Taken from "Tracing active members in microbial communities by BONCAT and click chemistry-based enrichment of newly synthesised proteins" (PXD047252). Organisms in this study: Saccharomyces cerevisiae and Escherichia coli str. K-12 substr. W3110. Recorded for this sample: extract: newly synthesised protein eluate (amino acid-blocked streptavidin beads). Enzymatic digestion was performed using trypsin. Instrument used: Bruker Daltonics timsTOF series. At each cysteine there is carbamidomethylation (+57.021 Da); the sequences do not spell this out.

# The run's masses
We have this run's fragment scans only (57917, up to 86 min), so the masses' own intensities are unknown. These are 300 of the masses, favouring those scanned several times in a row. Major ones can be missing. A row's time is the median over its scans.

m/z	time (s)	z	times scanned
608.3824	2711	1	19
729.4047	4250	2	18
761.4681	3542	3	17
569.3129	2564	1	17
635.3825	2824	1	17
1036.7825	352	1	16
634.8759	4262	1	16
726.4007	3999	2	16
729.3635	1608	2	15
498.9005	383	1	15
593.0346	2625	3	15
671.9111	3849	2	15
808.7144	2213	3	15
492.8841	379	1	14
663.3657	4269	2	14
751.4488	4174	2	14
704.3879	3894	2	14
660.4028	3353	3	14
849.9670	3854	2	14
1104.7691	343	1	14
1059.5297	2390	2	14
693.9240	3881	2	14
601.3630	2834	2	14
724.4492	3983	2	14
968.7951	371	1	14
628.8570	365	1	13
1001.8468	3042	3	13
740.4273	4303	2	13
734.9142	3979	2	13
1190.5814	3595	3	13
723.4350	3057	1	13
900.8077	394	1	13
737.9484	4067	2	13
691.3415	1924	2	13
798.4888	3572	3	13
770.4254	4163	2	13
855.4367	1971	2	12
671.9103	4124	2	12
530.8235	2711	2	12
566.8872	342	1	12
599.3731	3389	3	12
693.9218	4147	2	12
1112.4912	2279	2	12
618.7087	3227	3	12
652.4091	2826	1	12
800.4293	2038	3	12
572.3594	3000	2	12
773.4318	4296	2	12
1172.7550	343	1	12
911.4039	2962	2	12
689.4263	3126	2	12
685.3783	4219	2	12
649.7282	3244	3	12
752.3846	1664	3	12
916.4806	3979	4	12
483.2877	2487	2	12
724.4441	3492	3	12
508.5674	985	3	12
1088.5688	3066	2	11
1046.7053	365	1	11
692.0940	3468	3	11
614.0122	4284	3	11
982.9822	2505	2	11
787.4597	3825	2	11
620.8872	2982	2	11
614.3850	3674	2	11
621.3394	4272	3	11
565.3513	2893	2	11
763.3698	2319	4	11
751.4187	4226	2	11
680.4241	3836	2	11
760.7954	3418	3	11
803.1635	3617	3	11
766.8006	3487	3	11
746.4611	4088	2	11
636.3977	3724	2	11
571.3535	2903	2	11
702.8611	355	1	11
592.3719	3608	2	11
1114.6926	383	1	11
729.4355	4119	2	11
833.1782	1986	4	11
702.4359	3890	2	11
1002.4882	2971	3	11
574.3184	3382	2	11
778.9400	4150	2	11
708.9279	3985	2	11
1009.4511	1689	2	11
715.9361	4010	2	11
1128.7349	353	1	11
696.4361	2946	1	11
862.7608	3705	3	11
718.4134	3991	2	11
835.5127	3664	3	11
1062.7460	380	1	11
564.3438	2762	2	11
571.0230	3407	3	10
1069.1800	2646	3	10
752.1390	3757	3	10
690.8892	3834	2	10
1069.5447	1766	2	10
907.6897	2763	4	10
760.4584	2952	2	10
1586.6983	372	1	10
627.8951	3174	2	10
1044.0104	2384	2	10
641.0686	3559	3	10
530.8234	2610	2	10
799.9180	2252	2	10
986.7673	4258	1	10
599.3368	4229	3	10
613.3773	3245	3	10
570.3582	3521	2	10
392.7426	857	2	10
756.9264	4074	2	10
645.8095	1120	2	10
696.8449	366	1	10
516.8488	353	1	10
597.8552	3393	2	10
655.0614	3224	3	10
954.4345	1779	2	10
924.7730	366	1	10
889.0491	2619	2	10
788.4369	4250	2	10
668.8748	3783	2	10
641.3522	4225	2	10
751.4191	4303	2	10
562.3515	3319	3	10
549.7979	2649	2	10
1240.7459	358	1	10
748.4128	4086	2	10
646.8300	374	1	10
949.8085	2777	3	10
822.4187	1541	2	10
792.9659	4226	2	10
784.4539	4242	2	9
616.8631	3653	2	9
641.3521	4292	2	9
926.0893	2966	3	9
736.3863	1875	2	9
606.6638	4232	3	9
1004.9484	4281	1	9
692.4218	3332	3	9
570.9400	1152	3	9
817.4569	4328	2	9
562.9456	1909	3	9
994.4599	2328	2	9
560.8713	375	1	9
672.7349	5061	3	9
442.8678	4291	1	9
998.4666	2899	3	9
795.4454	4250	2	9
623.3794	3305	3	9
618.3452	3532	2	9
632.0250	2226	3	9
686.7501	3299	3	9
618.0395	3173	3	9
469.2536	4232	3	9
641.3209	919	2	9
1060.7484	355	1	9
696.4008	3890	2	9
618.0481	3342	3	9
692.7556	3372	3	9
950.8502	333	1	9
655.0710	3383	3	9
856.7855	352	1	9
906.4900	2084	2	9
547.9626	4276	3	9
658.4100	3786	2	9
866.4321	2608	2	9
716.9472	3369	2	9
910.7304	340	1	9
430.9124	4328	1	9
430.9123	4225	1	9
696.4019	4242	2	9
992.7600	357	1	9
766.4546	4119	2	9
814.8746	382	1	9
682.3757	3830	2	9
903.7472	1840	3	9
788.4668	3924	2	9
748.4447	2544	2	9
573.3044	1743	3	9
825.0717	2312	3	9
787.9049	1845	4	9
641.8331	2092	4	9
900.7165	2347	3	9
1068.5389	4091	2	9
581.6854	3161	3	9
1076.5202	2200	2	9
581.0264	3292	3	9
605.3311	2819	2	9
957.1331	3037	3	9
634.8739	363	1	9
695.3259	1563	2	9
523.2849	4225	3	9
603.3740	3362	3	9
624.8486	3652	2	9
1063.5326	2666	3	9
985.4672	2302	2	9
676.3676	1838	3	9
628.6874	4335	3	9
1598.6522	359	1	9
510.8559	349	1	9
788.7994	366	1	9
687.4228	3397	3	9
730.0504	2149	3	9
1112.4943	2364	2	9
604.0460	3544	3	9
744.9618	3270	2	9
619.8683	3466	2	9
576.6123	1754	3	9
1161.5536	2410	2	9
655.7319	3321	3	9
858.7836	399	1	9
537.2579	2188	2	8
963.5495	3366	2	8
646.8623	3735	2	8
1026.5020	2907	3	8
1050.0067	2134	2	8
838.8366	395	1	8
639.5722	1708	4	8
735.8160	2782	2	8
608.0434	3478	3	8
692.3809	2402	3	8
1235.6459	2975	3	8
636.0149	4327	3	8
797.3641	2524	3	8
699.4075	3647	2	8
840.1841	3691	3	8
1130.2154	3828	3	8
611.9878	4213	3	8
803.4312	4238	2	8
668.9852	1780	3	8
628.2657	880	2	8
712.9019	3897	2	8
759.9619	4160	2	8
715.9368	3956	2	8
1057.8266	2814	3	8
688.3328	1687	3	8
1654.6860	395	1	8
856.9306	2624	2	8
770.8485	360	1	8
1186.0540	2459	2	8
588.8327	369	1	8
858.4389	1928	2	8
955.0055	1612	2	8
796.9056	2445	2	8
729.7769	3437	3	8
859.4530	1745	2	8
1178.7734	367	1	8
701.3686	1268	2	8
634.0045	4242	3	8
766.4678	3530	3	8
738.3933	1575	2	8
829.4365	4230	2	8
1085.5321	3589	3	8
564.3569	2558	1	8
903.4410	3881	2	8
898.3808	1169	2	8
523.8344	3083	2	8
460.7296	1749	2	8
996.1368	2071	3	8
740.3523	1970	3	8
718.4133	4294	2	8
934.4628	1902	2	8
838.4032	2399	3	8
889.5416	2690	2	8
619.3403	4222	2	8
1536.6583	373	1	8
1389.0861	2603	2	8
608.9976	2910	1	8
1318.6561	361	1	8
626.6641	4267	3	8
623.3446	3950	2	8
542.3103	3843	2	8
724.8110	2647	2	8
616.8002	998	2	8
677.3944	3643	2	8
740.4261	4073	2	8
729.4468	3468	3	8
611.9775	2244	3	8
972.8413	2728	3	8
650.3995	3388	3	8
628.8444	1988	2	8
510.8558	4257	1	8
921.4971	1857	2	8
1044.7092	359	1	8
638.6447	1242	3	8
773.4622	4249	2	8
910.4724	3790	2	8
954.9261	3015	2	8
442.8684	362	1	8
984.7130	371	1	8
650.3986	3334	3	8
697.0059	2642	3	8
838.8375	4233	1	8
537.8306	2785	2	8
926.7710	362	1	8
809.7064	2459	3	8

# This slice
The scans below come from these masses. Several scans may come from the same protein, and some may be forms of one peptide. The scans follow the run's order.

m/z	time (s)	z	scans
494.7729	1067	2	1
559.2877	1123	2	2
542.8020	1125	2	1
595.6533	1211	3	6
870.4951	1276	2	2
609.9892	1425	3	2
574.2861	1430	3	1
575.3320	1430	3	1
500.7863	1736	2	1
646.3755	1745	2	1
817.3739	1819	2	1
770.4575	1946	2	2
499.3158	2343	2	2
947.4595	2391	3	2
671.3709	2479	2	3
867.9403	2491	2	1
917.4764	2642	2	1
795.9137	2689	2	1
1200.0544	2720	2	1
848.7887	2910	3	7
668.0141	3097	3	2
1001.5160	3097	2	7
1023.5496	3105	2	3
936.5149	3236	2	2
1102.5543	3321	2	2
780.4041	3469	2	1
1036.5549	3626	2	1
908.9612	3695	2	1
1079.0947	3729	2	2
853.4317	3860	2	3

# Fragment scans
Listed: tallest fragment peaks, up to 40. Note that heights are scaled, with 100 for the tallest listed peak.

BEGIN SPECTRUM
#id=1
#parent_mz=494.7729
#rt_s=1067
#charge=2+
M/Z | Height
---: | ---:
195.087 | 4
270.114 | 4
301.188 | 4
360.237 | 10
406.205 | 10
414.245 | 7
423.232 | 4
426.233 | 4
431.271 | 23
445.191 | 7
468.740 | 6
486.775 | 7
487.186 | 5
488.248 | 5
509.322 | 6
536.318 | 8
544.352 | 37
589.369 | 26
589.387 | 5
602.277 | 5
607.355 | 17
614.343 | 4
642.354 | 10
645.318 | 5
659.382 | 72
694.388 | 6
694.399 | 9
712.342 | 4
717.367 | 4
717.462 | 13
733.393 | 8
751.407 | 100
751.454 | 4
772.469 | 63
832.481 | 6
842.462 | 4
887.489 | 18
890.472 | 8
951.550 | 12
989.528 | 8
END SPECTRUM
Best hit: TDLDLAGKR - 0.99
From: Phosphoglycerate kinase (pgk, Q8XD03)
Annotation: {"659.382": "y6", "772.469": "y7", "544.352": "y5", "431.271": "y4", "887.489": "y8", "360.237": "y3", "642.354": "y6-NH3", "445.191": "b4", "414.245": "y4-NH3"}

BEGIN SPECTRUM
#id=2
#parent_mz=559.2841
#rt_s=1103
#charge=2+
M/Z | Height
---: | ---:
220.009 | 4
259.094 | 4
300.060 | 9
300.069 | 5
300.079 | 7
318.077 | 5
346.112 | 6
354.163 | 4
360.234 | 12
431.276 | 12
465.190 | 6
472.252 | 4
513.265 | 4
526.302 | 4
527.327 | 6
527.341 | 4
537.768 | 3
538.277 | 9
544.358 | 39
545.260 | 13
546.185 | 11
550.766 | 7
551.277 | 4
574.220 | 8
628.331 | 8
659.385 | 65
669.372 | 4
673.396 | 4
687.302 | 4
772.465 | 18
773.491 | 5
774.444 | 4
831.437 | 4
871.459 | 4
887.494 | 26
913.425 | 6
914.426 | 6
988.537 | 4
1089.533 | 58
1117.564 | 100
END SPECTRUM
Against scan 1, the neutral mass is about 129.02 Da heavier. Shared peaks include scan 1's y3, y4, y5, y6, y7 and y8. Moved by the same mass: scan 1's b4 to 574.220 (b5 here).
Best hit: M(ox)T(-h2o)DLDLAGKR - 0.90
From: Phosphoglycerate kinase (pgk, Q8XD03)
Annotation: {"1117.564": "p", "659.385": "y6", "544.358": "y5", "887.494": "y8", "772.465": "y7", "360.234": "y3", "431.276": "y4", "574.220": "b5", "550.766": "p-NH3++", "346.112": "b3", "527.327": "y5-NH3", "687.302": "b6"}

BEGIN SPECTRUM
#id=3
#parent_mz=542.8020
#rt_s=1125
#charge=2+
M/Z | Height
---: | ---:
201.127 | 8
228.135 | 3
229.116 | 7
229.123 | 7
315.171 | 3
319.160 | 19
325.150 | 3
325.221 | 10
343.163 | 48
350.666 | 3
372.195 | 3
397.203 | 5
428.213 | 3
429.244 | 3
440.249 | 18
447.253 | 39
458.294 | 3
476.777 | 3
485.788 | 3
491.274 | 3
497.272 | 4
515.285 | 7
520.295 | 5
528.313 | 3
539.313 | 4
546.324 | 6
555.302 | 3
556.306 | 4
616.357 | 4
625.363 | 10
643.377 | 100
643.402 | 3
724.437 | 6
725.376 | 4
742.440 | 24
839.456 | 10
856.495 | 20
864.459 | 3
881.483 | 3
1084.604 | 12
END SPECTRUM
Best hit: DLNVPVKDGK - 0.99
From: Phosphoglycerate kinase (pgk, Q8XD03)
Annotation: {"643.377": "y6", "343.163": "b3", "447.253": "y4", "742.440": "y7", "856.495": "y8", "319.160": "y3", "440.249": "int(PVKD)", "1084.604": "p", "625.363": "y6-H2O", "325.221": "int(PVK)", "839.456": "y8-NH3", "201.127": "a2", "229.116": "b2", "546.324": "y5", "724.437": "y7-H2O", "497.272": "int(PVKDG)", "429.244": "y4-H2O", "528.313": "y5-H2O", "864.459": "b8-NH3", "228.135": "int(LN)", "881.483": "b8", "325.150": "b3-H2O", "476.777": "y9-NH3++", "315.171": "a3"}

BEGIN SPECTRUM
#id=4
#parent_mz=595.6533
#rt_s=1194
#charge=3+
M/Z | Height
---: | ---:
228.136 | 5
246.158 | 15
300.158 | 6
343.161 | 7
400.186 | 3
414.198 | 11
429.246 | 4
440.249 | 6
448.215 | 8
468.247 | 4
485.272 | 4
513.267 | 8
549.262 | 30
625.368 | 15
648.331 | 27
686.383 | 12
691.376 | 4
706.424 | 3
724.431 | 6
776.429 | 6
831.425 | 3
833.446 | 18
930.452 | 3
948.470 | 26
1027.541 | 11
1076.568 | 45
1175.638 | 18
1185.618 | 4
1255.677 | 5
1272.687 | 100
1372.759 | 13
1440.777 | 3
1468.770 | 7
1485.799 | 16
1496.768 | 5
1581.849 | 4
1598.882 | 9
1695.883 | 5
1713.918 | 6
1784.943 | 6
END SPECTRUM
Best hit: ADLNVPVKDGKVTSDAR - 0.99
From: Phosphoglycerate kinase (pgk, Q8XD03)
Annotation: {"1272.687": "y12", "1076.568": "y10", "549.262": "y5", "648.331": "y6", "948.470": "y9", "1175.638": "y11", "833.446": "y8", "1485.799": "y14", "246.158": "y2", "625.368": "int(PVKDGK)", "686.383": "y13++", "414.198": "b4", "1598.882": "y15", "513.267": "b5", "448.215": "y4", "343.161": "int(DLN)", "1468.770": "y14-NH3", "1713.918": "y16", "300.158": "b3", "776.429": "y7", "1784.943": "p", "440.249": "int(PVKD)", "1695.883": "y16-H2O", "228.136": "int(LN)", "485.272": "a5", "429.246": "int(KDGK)", "691.376": "b7-H2O", "1581.849": "y15-NH3", "468.247": "b9-NH3++", "930.452": "y9-H2O"}

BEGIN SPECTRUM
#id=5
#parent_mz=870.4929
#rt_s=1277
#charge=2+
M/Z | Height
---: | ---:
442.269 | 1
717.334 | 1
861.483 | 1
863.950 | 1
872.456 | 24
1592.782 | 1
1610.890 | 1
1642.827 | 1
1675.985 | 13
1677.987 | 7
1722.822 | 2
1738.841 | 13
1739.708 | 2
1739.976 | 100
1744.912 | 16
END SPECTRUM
Best hit: ALKEPARPM(ox)VAIVGGSK - 0.60
From: Phosphoglycerate kinase (pgk, Q8XD03), if the peptide is right
Annotation: {"1739.976": "p", "861.483": "p-H2O++", "442.269": "b4"}

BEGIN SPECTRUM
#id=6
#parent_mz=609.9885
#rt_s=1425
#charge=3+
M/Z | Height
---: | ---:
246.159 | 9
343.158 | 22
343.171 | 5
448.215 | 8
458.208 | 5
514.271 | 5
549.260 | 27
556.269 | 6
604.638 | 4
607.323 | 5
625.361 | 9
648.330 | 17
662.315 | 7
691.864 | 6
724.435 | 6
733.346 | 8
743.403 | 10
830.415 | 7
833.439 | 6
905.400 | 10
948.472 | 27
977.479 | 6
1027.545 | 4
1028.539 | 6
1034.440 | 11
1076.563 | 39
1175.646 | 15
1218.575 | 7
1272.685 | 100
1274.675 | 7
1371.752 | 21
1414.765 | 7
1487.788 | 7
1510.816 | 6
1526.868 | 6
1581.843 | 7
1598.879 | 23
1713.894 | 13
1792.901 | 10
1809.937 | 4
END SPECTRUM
Compared with scan 4, the neutral mass is about 43.01 Da heavier. The peaks in common include scan 4's y6, y8, y9, y10, y11, y12, y15 and y16. Shifted by that mass: scan 4's b3 to 343.158, b5 to 556.269.
Best hit: (carb)-ADLNVPVKDGKVTSDAR - 0.85
From: Phosphoglycerate kinase (pgk, Q8XD03)
Annotation: {"1272.685": "y12", "1076.563": "y10", "549.260": "y5", "948.472": "y9", "1598.879": "y15", "343.158": "b3", "1371.752": "y13", "648.330": "y6", "1175.646": "y11", "1713.894": "y16", "743.403": "y14++", "246.159": "y2", "625.361": "int(PVKDGK)", "448.215": "y4", "1581.843": "y15-NH3", "833.439": "y8", "556.269": "b5", "343.171": "y3-H2O"}

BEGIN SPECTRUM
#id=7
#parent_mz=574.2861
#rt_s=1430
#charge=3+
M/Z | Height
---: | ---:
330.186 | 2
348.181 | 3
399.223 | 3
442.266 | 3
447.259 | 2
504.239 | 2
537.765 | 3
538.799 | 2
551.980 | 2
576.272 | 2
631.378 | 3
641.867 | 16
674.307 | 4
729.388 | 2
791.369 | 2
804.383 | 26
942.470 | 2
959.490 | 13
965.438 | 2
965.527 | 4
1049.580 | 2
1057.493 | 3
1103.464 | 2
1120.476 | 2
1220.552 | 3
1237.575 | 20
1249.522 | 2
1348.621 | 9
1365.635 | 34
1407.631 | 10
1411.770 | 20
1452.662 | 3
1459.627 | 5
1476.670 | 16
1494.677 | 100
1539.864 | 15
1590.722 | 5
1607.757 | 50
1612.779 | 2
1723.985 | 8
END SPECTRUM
Best hit: LLEQYDRVEAEEAR - 0.99
From: RNA polymerase sigma factor RpoD (rpoD, P00579)
Annotation: {"1494.677": "y12", "1607.757": "y13", "1365.635": "y11", "804.383": "y13++", "1237.575": "y10", "1476.670": "y12-H2O", "959.490": "y8", "1590.722": "y13-NH3", "537.765": "y9++", "1220.552": "y10-NH3", "1057.493": "y9-NH3", "504.239": "y4"}

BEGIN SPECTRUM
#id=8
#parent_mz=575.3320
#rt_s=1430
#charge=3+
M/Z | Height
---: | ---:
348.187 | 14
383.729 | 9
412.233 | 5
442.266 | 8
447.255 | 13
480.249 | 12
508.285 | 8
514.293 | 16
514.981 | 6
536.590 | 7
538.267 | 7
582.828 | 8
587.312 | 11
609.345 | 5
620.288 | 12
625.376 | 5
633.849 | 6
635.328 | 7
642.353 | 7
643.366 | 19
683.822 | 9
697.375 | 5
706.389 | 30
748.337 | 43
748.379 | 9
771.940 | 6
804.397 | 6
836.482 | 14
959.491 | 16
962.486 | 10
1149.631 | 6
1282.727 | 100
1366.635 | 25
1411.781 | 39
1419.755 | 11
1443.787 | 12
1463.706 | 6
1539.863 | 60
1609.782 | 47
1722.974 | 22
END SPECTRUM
Best hit: ALKEPARPMVAIVGGSK - 0.90
From: Phosphoglycerate kinase (pgk, Q8XD03)
Annotation: {"1282.727": "y13", "1539.863": "y15", "1411.781": "y14", "706.389": "y14++", "348.187": "y4", "447.255": "y5", "383.729": "b7++", "442.266": "b4", "582.828": "b11++"}

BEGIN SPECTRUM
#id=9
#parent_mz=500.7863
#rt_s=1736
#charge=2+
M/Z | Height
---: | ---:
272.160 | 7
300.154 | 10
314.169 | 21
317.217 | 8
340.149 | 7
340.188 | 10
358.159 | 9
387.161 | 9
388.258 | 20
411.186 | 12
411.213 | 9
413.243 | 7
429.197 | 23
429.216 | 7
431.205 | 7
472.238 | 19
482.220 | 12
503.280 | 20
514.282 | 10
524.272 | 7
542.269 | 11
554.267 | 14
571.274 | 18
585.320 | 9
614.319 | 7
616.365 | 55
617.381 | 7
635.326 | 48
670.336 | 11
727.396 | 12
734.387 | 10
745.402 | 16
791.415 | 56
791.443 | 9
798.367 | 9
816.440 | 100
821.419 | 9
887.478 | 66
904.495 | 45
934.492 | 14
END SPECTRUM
Best hit: LAAELDALGK - 0.99
From: Phosphoglycerate kinase (pgk, Q8XD03)
Annotation: {"816.440": "y8", "887.478": "y9", "616.365": "y6", "429.197": "int(AELD)", "314.169": "int(AEL)", "388.258": "y4", "503.280": "y5", "745.402": "y7", "727.396": "y7-H2O", "300.154": "int(LDA)", "358.159": "int(ELD)", "317.217": "y3", "340.149": "int(ELD-H2O)"}

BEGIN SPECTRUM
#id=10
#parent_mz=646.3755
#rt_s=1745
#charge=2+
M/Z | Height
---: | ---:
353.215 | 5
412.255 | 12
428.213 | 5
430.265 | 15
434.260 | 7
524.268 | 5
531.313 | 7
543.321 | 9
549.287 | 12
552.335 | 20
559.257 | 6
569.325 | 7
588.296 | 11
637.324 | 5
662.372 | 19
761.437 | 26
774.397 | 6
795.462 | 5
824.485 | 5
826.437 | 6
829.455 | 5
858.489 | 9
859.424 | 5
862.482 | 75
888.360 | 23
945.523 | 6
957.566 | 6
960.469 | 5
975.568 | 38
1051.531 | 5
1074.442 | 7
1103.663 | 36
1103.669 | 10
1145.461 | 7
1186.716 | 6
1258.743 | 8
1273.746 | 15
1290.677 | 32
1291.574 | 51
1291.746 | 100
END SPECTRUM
Best hit: STKLTVLDSLSK - 0.99
From: Phosphoglycerate kinase (pgk, Q8XD03)
Annotation: {"1291.746": "p", "862.482": "y8", "975.568": "y9", "761.437": "y7", "552.335": "y10++", "662.372": "y6", "430.265": "b4", "412.255": "b4-H2O", "549.287": "y5", "1103.669": "y10", "858.489": "b8", "434.260": "y4", "531.313": "b5", "957.566": "y9-H2O", "945.523": "b9"}

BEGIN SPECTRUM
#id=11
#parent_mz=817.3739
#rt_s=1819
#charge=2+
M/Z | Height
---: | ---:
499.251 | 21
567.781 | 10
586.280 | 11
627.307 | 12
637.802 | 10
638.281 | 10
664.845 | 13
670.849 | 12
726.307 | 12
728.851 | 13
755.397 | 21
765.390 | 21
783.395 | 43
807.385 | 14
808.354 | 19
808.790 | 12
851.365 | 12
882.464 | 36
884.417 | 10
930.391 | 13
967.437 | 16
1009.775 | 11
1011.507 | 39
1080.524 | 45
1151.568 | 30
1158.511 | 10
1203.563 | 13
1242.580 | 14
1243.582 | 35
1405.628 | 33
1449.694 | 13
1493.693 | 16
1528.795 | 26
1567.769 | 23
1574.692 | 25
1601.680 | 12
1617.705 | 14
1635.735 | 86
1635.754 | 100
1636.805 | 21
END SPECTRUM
Best hit: QFDYLVNSMRVMM - 0.55
From: RNA polymerase sigma factor RpoD (rpoD, P00579), if the peptide is right
Annotation: {"1080.524": "y9", "1243.582": "y10", "967.437": "b8", "851.365": "y7-NH3"}

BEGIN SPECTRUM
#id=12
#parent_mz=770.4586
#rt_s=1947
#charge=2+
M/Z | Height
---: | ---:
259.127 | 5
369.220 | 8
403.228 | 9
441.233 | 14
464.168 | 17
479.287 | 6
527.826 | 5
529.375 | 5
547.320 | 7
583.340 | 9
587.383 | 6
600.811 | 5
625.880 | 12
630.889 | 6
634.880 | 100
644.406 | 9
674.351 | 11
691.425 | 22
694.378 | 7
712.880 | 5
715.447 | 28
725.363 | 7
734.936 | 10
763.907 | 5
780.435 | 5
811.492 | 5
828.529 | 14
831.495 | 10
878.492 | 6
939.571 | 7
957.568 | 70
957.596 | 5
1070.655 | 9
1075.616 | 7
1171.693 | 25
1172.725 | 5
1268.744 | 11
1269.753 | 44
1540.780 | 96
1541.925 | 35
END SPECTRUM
Best hit: ASLPTIELALKQGAK - 0.99
From: Phosphoglycerate kinase (pgk, Q8XD03)
Annotation: {"634.880": "y12++", "957.568": "y9", "715.447": "y7", "1171.693": "y11", "691.425": "y13++", "441.233": "int(PTIE)", "828.529": "y8", "625.880": "y12-H2O++", "1268.744": "y12", "734.936": "y14++", "403.228": "y4", "1070.655": "y10", "583.340": "b6", "644.406": "y6", "694.378": "b7-H2O", "939.571": "y9-H2O", "479.287": "y9++", "878.492": "b9-H2O", "811.492": "y8-NH3"}

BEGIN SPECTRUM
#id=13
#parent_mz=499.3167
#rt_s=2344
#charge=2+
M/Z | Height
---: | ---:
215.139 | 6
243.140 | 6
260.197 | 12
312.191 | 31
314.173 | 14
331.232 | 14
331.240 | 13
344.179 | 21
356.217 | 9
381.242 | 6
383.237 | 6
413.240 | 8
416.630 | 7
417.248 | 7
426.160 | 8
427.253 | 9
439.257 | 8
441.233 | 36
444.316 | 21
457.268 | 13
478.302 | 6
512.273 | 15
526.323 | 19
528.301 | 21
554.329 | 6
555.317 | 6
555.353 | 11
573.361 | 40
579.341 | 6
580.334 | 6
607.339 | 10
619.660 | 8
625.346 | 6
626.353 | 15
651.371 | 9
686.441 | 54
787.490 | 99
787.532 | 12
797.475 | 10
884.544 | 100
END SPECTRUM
Best hit: LPTIELALK - 0.99
From: Phosphoglycerate kinase (pgk, Q8XD03)
Annotation: {"884.544": "y8", "787.490": "y7", "686.441": "y6", "573.361": "y5", "441.233": "int(PTIE)", "312.191": "b3", "344.179": "int(TIE)", "444.316": "y4", "331.232": "y3", "314.173": "int(ELA)", "457.268": "int(TIEL)", "260.197": "y2", "555.353": "y5-H2O", "356.217": "int(IEL)", "427.253": "int(IELA)", "215.139": "int(TI)"}

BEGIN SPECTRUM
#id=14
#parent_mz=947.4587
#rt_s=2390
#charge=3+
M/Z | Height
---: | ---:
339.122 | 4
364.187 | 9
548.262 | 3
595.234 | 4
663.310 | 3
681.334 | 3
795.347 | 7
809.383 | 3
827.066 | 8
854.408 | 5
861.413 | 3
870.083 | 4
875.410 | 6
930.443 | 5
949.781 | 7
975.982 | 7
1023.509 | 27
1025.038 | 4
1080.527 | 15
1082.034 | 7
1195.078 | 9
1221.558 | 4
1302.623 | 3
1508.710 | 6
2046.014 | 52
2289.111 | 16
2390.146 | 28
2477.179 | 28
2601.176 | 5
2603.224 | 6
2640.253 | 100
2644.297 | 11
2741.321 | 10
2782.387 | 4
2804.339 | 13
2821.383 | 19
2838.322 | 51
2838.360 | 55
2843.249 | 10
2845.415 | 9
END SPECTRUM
Best hit: TVYSTENPDLLVLEFRNDTSAGDGAR - 0.90
From: Phosphoribosylaminoimidazole-succinocarboxamide synthase (purC, P0A7D9)
Annotation: {"2640.253": "y24", "2046.014": "y19", "2477.179": "y23", "2390.146": "y22", "1023.509": "y19++", "2289.111": "y21", "1080.527": "y20++", "364.187": "b3", "795.347": "b7", "1508.710": "y14", "663.310": "b6-H2O"}

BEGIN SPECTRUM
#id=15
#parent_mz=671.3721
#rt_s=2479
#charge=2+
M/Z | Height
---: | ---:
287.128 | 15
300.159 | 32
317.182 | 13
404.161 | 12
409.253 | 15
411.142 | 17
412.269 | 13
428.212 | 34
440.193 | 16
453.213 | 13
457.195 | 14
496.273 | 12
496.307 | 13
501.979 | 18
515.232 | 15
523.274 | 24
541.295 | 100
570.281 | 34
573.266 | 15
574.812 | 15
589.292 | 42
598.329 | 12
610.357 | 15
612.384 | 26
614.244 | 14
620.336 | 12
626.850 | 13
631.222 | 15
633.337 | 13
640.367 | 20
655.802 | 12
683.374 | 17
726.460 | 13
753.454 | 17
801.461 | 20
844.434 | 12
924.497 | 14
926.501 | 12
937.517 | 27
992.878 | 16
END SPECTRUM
Best hit: IADQLIVGGGIANT - 0.50
From: Phosphoglycerate kinase (pgk, Q8XD03), if the peptide is right
Annotation: {"541.295": "b5", "589.292": "y7", "428.212": "b4", "300.159": "b3", "801.461": "y9", "753.454": "b7", "924.497": "b10"}

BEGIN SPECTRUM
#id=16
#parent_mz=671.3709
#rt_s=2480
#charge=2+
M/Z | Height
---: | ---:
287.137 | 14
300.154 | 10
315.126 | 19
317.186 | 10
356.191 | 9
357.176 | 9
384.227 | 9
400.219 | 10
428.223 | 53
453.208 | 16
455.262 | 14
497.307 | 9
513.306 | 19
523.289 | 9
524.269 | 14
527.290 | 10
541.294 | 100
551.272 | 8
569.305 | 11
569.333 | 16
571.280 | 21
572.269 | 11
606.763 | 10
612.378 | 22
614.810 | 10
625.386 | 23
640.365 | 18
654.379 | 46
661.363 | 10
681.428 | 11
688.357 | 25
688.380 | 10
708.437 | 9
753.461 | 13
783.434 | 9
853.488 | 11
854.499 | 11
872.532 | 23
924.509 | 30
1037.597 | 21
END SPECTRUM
Best hit: IADQLIVGGGIANT - 0.90
From: Phosphoglycerate kinase (pgk, Q8XD03)
Annotation: {"541.294": "b5", "654.379": "b6", "924.509": "b10", "688.357": "y8", "1037.597": "b11", "571.280": "y7-H2O", "315.126": "int(ADQ)", "524.269": "b5-NH3", "287.137": "y3-H2O", "572.269": "y7-NH3", "300.154": "b3", "400.219": "y4-H2O", "523.289": "b5-H2O", "357.176": "int(DQL)", "783.434": "y9-H2O", "356.191": "int(GIAN)"}

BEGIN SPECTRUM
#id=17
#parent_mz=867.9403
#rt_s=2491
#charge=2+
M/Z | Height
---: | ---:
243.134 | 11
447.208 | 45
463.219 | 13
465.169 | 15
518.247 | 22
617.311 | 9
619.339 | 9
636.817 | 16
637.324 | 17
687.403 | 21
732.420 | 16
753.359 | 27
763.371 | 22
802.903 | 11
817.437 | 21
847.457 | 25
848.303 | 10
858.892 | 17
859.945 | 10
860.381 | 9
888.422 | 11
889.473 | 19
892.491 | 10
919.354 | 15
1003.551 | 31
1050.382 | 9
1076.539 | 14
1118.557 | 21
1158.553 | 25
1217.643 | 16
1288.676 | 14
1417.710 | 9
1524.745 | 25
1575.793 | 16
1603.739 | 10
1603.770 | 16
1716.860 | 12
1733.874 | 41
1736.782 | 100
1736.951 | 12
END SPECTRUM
Best hit: LVKDYLDGVDVAEGEL - 0.99
From: Phosphoglycerate kinase (pgk, Q8XD03)
Annotation: {"447.208": "y4", "1003.551": "b9", "753.359": "y14-NH3++", "847.457": "b7", "518.247": "y5", "1118.557": "b10", "1575.793": "a15", "1217.643": "b11", "732.420": "b6", "1603.770": "b15", "1288.676": "b12", "802.903": "y15-NH3++", "888.422": "y9", "243.134": "y2-H2O", "1417.710": "b13", "617.311": "y6", "619.339": "b5"}

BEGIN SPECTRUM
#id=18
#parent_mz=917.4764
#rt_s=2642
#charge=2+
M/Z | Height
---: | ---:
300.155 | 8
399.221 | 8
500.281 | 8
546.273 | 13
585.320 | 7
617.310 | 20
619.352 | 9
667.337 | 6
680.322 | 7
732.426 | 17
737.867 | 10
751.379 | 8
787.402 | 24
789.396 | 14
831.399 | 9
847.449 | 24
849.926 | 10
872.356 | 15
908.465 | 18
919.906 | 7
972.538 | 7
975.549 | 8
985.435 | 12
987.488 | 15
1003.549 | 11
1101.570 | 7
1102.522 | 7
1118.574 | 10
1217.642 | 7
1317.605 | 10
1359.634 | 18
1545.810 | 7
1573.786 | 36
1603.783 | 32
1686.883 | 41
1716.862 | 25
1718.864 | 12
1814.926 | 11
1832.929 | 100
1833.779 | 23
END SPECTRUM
Relative to scan 17, this peptide measures about 99.07 Da heavier. Recurring here: scan 17's b5, b6, b7, b9, b10, b11 and b15. Shifted by that mass: that scan's y4 to 546.273 (y5 here), y5 to 617.310 (y6 here), y9 to 987.488 (y10 here).
Best hit: LVKDYLDGVDVAEGELV - 0.99
From: Phosphoglycerate kinase (pgk, Q8XD03)
Annotation: {"1603.783": "b15", "1716.862": "b16", "847.449": "b7", "617.310": "y6", "908.465": "p-H2O++", "732.426": "b6", "987.488": "y10", "546.273": "y5", "1003.549": "b9", "737.867": "b14++", "1118.574": "b10", "849.926": "b16-H2O++", "619.352": "b5", "831.399": "y8", "399.221": "y4-H2O", "975.549": "a9", "300.155": "int(VAE)", "1217.642": "b11", "1102.522": "y11"}

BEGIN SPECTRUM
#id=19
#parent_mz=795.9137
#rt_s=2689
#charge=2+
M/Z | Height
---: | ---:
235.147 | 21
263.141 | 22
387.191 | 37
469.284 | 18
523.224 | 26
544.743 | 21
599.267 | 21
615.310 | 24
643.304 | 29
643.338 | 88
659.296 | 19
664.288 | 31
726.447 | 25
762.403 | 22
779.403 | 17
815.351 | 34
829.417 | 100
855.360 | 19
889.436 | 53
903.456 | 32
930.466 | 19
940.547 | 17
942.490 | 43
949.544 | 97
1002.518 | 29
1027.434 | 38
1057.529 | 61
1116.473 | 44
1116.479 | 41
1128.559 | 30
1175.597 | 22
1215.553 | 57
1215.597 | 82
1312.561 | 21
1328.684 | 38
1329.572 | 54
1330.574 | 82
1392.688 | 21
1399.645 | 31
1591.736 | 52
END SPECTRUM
Best hit: YVLSADIWPELER - 0.99
From: UTP--glucose-1-phosphate uridylyltransferase (galF, P0AAB7)
Annotation: {"829.417": "y6", "643.338": "y5", "1215.597": "y10", "1057.529": "y8", "942.490": "y7", "1328.684": "y11", "1128.559": "y9", "762.403": "b7", "263.141": "b2", "235.147": "a2", "930.466": "b8-H2O"}

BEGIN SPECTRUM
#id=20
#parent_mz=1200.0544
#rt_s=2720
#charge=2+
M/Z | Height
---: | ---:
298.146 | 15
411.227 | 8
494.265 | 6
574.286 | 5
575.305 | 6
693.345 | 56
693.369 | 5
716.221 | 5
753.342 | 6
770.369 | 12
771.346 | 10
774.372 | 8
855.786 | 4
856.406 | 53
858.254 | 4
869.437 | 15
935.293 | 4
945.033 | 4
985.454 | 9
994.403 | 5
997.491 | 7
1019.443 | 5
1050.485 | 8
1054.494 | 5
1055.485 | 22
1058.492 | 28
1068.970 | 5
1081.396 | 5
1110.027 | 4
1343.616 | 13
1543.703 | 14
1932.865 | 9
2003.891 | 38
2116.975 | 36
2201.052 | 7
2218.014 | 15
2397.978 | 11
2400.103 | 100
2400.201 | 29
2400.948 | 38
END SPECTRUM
Best hit: IEDGINQVQCSVAEYPEAITY - 0.99
From: RNA polymerase sigma factor RpoD (rpoD, P00579)
Annotation: {"693.345": "y6", "856.406": "y7", "2003.891": "b18", "2116.975": "b19", "869.437": "b8", "2218.014": "b20", "1543.703": "b14", "1343.616": "b12", "770.369": "b7", "985.454": "y8", "1932.865": "b17", "997.491": "b9", "753.342": "b7-NH3"}

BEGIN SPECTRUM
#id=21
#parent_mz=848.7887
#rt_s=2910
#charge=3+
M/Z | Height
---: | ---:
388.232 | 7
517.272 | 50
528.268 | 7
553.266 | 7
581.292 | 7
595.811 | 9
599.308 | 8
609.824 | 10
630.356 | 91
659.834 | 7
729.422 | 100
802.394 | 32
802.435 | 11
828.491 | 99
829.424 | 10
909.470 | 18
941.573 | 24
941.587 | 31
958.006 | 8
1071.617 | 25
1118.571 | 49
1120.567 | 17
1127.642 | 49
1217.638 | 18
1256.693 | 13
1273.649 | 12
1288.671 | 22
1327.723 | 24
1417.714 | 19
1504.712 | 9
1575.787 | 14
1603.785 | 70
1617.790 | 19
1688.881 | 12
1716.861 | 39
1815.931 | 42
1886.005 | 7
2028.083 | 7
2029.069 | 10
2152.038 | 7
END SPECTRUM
Against scan 18, the neutral mass is about 710.41 Da heavier. Shared peaks include scan 18's b10, b11, b15 and b16. Moved by the same mass: scan 18's y5 to 1256.693 (y11 here), y6 to 1327.723 (y12 here).
Best hit: LVKDYLDGVDVAEGELVVLENVR - 0.90
From: Phosphoglycerate kinase (pgk, Q8XD03)
Annotation: {"729.422": "y6", "828.491": "y7", "630.356": "y5", "1603.785": "b15", "517.272": "y4", "1127.642": "y10", "1118.571": "b10", "1815.931": "b17", "1716.861": "b16", "802.394": "b15++", "1327.723": "y12", "941.573": "y8", "1288.671": "b12", "1417.714": "b13", "1217.638": "b11", "1575.787": "a15", "1256.693": "y11", "1688.881": "a16", "958.006": "b18++", "2028.083": "b19", "388.232": "y3"}

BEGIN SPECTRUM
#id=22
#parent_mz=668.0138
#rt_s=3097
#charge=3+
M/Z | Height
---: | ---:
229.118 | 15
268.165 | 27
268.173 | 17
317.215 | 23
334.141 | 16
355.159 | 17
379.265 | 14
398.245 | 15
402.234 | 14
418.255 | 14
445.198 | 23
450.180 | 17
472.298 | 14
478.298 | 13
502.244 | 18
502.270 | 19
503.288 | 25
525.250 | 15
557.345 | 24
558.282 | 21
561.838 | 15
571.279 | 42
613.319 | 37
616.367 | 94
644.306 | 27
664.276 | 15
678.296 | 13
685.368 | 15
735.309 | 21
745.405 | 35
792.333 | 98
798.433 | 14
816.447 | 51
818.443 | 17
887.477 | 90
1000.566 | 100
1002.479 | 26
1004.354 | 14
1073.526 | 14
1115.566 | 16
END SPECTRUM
Relative to scan 9, the neutral mass is about 1001.46 Da heavier. Recurring here: scan 9's y3, y5, y6, y7, y8 and y9.
Best hit: FADVACAGPLLAAELDALGK - 0.99
From: Phosphoglycerate kinase (pgk, Q8XD03)
Annotation: {"1000.566": "y10", "792.333": "b8", "616.367": "y6", "887.477": "y9", "816.447": "y8", "745.405": "y7", "268.165": "int(GPL)", "1002.479": "b10", "503.288": "y5", "317.215": "y3", "735.309": "b7", "334.141": "b3", "1115.566": "b11", "229.118": "int(LD)", "664.276": "b6", "798.433": "y8-H2O"}

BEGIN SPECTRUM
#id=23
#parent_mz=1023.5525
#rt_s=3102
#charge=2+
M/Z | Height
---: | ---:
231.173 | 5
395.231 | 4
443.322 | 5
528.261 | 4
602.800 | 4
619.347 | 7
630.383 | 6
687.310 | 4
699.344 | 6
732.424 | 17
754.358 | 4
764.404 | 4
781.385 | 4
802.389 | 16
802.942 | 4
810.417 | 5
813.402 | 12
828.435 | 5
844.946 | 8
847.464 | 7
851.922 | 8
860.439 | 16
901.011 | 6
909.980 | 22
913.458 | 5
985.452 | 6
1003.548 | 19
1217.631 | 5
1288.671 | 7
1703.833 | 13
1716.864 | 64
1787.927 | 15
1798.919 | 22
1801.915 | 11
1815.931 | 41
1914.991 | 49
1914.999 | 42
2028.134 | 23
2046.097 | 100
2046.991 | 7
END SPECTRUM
Against scan 18, this peptide measures about 212.15 Da heavier. Shared peaks include scan 18's b5, b6, b7, b9, b11 and b16. Shifted by that mass: scan 18's b15 to 1815.931 (b17 here).
Best hit: LVKDYLDGVDVAEGELVVL - 0.99
From: Phosphoglycerate kinase (pgk, Q8XD03)
Annotation: {"2046.097": "p", "1716.864": "b16", "1914.999": "b18", "1815.931": "b17", "1798.919": "b17-NH3", "1003.548": "b9", "732.424": "b6", "802.389": "b15++", "1787.927": "a17", "1288.671": "b12", "619.347": "b5", "847.464": "b7", "1217.631": "b11", "231.173": "y2", "443.322": "y4"}

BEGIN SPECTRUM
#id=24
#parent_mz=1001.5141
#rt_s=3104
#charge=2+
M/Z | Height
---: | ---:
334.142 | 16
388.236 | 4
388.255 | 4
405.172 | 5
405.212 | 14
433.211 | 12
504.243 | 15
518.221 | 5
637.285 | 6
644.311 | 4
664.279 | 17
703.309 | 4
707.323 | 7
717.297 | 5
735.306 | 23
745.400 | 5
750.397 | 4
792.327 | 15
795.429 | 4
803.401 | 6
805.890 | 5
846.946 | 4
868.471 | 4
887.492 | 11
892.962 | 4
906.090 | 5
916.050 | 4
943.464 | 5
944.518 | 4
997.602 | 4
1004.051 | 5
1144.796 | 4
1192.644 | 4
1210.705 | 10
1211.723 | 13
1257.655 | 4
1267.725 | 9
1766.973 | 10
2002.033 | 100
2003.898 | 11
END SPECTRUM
The same neutral mass as scan 22, in a different charge state and at about the same time. Recurring here: that scan's b3, b6, b7, b8, y7 and y9.
Best hit: FADVACAGPLLAAELDALGK - 0.90
From: Phosphoglycerate kinase (pgk, Q8XD03)
Annotation: {"2002.033": "p", "735.306": "b7", "664.279": "b6", "334.142": "b3", "504.243": "b5", "792.327": "b8", "405.212": "a4", "433.211": "b4", "887.492": "y9", "1210.705": "y12", "1267.725": "y13", "717.297": "b7-H2O", "745.400": "y7", "388.255": "y4"}

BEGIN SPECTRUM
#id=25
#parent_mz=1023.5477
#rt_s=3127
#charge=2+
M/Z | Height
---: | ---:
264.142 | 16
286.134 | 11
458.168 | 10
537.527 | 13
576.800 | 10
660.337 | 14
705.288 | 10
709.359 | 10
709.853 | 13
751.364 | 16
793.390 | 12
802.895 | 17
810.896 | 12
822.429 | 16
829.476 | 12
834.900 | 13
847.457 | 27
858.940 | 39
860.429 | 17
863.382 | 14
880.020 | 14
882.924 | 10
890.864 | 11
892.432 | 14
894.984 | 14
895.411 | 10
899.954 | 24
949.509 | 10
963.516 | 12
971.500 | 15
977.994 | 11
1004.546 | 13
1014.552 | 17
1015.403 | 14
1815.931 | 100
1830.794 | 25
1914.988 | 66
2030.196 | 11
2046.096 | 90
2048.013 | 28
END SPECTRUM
The same precursor as scan 23 and at about the same time. Shared peaks include scan 23's b7, b17 and b18.
Best hit: LVKDYLDGVDVAEGELVVL - 0.55
From: Phosphoglycerate kinase (pgk, Q8XD03), if the peptide is right
Annotation: {"1815.931": "b17", "2046.096": "p", "1914.988": "b18", "858.940": "b16++", "847.457": "b7", "899.954": "b17-NH3++", "1014.552": "p-H2O++", "793.390": "b15-H2O++", "829.476": "y8", "709.359": "b13++", "949.509": "b18-NH3++"}

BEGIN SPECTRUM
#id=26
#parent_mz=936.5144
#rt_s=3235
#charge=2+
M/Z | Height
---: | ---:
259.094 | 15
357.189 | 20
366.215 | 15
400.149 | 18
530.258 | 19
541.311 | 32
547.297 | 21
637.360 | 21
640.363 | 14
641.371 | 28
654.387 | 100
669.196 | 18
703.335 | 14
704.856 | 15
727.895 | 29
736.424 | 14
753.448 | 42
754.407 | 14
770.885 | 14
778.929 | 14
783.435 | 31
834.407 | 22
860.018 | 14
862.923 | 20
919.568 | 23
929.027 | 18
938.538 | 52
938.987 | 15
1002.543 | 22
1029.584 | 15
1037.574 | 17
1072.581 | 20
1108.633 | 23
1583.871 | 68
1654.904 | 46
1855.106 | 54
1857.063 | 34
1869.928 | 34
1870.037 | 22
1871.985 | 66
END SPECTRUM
Best hit: IADQLIVGGGIANTFIAAQ - 0.45
From: Phosphoglycerate kinase (pgk, Q8XD03), if the peptide is right
Annotation: {"654.387": "b6", "1583.871": "b16", "1654.904": "b17", "753.448": "b7", "1108.633": "b12", "637.360": "b6-NH3", "736.424": "b7-NH3"}

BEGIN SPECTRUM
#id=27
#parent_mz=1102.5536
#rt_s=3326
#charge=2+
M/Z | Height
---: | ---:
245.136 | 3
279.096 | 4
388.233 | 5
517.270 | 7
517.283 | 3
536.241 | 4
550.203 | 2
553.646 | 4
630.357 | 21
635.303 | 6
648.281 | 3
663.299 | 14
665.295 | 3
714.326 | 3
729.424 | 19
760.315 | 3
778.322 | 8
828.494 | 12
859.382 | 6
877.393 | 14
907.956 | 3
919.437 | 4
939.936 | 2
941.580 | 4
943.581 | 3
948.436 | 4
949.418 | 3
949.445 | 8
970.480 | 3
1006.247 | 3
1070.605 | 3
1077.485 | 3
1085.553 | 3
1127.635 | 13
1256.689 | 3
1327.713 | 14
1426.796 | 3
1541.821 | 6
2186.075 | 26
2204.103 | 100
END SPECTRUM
Relative to scan 21, this peptide measures about 340.25 Da lighter. Shared peaks include scan 21's y4, y5, y6, y7, y8, y10, y11 and y12. Shifted by that mass: scan 21's b10 to 778.322 (b7 here), b11 to 877.393 (b8 here), b12 to 948.436 (b9 here), b13 to 1077.485 (b10 here).
Best hit: DYLDGVDVAEGELVVLENVR - 0.99
From: Phosphoglycerate kinase (pgk, Q8XD03)
Annotation: {"2204.103": "p", "630.357": "y5", "729.424": "y6", "1327.713": "y12", "663.299": "b6", "877.393": "b8", "1127.635": "y10", "828.494": "y7", "778.322": "b7", "517.270": "y4", "859.382": "b8-H2O", "1541.821": "y14", "635.303": "a6", "388.233": "y3", "941.580": "y8", "279.096": "b2", "948.436": "b9", "760.315": "b7-H2O", "1077.485": "b10", "1256.689": "y11", "1070.605": "y9", "1426.796": "y13"}

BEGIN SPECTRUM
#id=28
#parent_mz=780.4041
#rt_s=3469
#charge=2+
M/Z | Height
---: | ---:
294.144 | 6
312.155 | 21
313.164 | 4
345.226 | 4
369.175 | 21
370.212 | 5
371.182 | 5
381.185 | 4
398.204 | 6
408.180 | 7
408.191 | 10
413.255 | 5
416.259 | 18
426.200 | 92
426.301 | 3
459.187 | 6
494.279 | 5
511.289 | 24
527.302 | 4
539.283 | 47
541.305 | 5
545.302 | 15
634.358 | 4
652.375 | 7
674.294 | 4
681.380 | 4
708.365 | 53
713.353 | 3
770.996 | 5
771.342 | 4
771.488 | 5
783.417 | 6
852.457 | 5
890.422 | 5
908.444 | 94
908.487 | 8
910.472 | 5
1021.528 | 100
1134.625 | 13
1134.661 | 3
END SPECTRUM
Best hit: (pyro)-QSLGGLIEAYEAVAR - 0.99
From: Phosphoribosylaminoimidazole-succinocarboxamide synthase (purC, P0A7D9)
Annotation: {"1021.528": "y9", "908.444": "y8", "426.200": "b5", "708.365": "y6", "539.283": "b6", "511.289": "a6", "312.155": "b3", "369.175": "b4", "416.259": "y4", "545.302": "y5", "1134.625": "y10", "408.191": "b5-H2O", "652.375": "b7", "294.144": "b3-H2O", "398.204": "a5", "852.457": "b9", "890.422": "y8-H2O", "634.358": "b7-H2O", "681.380": "y13++", "345.226": "y3", "527.302": "y5-H2O"}

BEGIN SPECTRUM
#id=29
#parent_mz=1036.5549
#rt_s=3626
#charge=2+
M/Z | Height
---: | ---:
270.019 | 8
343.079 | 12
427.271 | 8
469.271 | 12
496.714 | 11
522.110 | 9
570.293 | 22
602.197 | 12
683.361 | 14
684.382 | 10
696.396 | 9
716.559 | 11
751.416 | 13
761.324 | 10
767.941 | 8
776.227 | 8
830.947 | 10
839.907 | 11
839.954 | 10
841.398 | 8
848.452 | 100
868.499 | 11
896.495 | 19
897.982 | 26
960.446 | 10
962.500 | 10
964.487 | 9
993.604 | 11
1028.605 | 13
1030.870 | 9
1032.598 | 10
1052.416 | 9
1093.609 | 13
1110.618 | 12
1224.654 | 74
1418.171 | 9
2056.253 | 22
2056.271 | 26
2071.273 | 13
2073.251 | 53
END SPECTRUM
Best hit: RLGIEEGIELNPPLFDLF - 0.85
From: Phosphoribosylaminoimidazole-succinocarboxamide synthase (purC, P0A7D9)
Annotation: {"848.452": "y7", "1224.654": "b11", "570.293": "int(PPLFD)", "751.416": "y6", "1093.609": "b10-NH3", "1110.618": "b10", "868.499": "b8", "962.500": "y8", "839.954": "b15++", "830.947": "b15-H2O++"}

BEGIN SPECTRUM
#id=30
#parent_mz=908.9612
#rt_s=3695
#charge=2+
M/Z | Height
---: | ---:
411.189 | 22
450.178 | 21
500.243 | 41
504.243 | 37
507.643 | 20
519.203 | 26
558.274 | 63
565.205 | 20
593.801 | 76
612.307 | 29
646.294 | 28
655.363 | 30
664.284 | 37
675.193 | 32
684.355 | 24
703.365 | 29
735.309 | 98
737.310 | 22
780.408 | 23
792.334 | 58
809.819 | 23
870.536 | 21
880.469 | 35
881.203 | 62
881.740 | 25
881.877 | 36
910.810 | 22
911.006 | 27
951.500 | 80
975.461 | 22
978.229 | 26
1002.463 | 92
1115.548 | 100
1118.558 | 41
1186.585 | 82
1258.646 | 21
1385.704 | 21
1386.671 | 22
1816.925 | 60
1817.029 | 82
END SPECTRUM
Relative to scan 24, the neutral mass is about 185.11 Da lighter. Recurring here: scan 24's b5, b6, b7 and b8.
Best hit: FADVACAGPLLAAELDAL - 0.90
From: Phosphoglycerate kinase (pgk, Q8XD03)
Annotation: {"1115.548": "b11", "735.309": "b7", "1002.463": "b10", "1186.585": "b12", "792.334": "b8", "504.243": "b5", "664.284": "b6", "684.355": "y7-H2O", "1386.671": "b14"}

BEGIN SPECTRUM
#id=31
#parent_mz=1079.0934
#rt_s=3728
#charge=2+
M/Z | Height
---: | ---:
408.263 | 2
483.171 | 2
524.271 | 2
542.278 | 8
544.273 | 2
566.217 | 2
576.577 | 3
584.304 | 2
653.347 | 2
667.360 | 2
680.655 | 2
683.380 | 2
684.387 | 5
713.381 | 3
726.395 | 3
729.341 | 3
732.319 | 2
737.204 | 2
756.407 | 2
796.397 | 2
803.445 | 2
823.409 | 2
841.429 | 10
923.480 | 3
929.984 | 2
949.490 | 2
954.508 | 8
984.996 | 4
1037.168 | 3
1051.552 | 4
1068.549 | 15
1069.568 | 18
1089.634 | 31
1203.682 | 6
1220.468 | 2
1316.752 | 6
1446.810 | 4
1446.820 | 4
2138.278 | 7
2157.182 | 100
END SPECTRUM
Best hit: LGIEEGIELNPPLFDLFLK - 0.60
From: Phosphoribosylaminoimidazole-succinocarboxamide synthase (purC, P0A7D9), if the peptide is right
Annotation: {"2157.182": "p", "1089.634": "y9", "1068.549": "b10", "841.429": "b8", "954.508": "b9", "542.278": "b5", "1316.752": "y11", "524.271": "b5-H2O", "823.409": "b8-H2O"}

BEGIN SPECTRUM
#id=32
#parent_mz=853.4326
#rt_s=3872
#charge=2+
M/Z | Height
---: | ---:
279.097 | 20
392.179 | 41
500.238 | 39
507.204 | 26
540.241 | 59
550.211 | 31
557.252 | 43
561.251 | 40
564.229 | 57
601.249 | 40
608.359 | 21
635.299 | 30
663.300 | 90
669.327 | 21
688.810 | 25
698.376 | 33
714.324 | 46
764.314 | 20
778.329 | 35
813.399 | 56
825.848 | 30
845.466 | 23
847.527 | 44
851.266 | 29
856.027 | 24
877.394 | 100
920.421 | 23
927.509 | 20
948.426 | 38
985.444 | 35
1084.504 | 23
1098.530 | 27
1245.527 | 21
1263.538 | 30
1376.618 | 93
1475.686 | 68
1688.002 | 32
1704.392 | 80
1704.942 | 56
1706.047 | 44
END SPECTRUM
Compared with scan 23, the neutral mass is about 340.24 Da lighter. Moved by the same mass: scan 23's b6 to 392.179 (b3 here), b9 to 663.300 (b6 here), b11 to 877.394 (b8 here), b12 to 948.426 (b9 here), b16 to 1376.618 (b13 here).
Best hit: DYLDGVDVAEGELVVL - 0.99
From: Phosphoglycerate kinase (pgk, Q8XD03)
Annotation: {"877.394": "b8", "1376.618": "b13", "663.300": "b6", "1475.686": "b14", "564.229": "b5", "392.179": "b3", "948.426": "b9", "778.329": "b7", "635.299": "a6", "1263.538": "b12", "507.204": "b4", "1245.527": "b12-H2O", "279.097": "b2"}

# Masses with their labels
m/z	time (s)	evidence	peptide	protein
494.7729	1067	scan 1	TDLDLAGKR	pgk
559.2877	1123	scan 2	M(ox)T(-h2o)DLDLAGKR	pgk
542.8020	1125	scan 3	DLNVPVKDGK	pgk
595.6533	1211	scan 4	ADLNVPVKDGKVTSDAR	pgk
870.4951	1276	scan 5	ALKEPARPM(ox)VAIVGGSK (uncertain)	pgk, if the peptide is right
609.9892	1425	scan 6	(carb)-ADLNVPVKDGKVTSDAR	pgk
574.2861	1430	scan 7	LLEQYDRVEAEEAR	rpoD
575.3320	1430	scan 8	ALKEPARPMVAIVGGSK	pgk
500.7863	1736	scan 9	LAAELDALGK	pgk
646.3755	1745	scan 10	STKLTVLDSLSK	pgk
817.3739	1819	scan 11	QFDYLVNSMRVMM (uncertain)	rpoD, if the peptide is right
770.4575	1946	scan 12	ASLPTIELALKQGAK	pgk
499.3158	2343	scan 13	LPTIELALK	pgk
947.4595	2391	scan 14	TVYSTENPDLLVLEFRNDTSAGDGAR	purC
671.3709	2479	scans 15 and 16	IADQLIVGGGIANT	pgk
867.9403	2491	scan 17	LVKDYLDGVDVAEGEL	pgk
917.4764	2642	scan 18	LVKDYLDGVDVAEGELV	pgk
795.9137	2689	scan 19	YVLSADIWPELER	galF
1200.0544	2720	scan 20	IEDGINQVQCSVAEYPEAITY	rpoD
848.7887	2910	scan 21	LVKDYLDGVDVAEGELVVLENVR	pgk
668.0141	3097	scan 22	FADVACAGPLLAAELDALGK	pgk
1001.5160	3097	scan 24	FADVACAGPLLAAELDALGK	pgk
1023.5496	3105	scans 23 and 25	LVKDYLDGVDVAEGELVVL	pgk
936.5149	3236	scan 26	IADQLIVGGGIANTFIAAQ (only a guess)	pgk, if the peptide is right
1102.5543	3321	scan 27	DYLDGVDVAEGELVVLENVR	pgk
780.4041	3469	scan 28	(pyro)-QSLGGLIEAYEAVAR	purC
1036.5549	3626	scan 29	RLGIEEGIELNPPLFDLF	purC
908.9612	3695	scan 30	FADVACAGPLLAAELDAL	pgk
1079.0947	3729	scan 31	LGIEEGIELNPPLFDLFLK (uncertain)	purC, if the peptide is right
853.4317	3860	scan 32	DYLDGVDVAEGELVVL	pgk

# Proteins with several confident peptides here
- Scans 1, 2, 3, 4, 6, 8, 9, 10, 12, 13, 16, 17, 18, 21, 22, 23, 24, 27, 30 and 32: 18 peptides of Phosphoglycerate kinase (pgk, Q8XD03). These scans cover residues 6-15, 20-36, 39-53, 91-113, 157-193 and 195-220 of its 387 residues. Scans 5, 15, 25 and 26 may belong here too.
- Scans 7 and 20: 2 peptides of RNA polymerase sigma factor RpoD (rpoD, P00579). These scans cover residues 123-157 of its 613 residues. Scan 11 may belong here too.
- Scans 14, 28 and 29: 3 peptides of Phosphoribosylaminoimidazole-succinocarboxamide synthase (purC, P0A7D9). These scans cover residues 14-39, 104-121 and 216-230 of its 237 residues. Scan 31 may belong here too.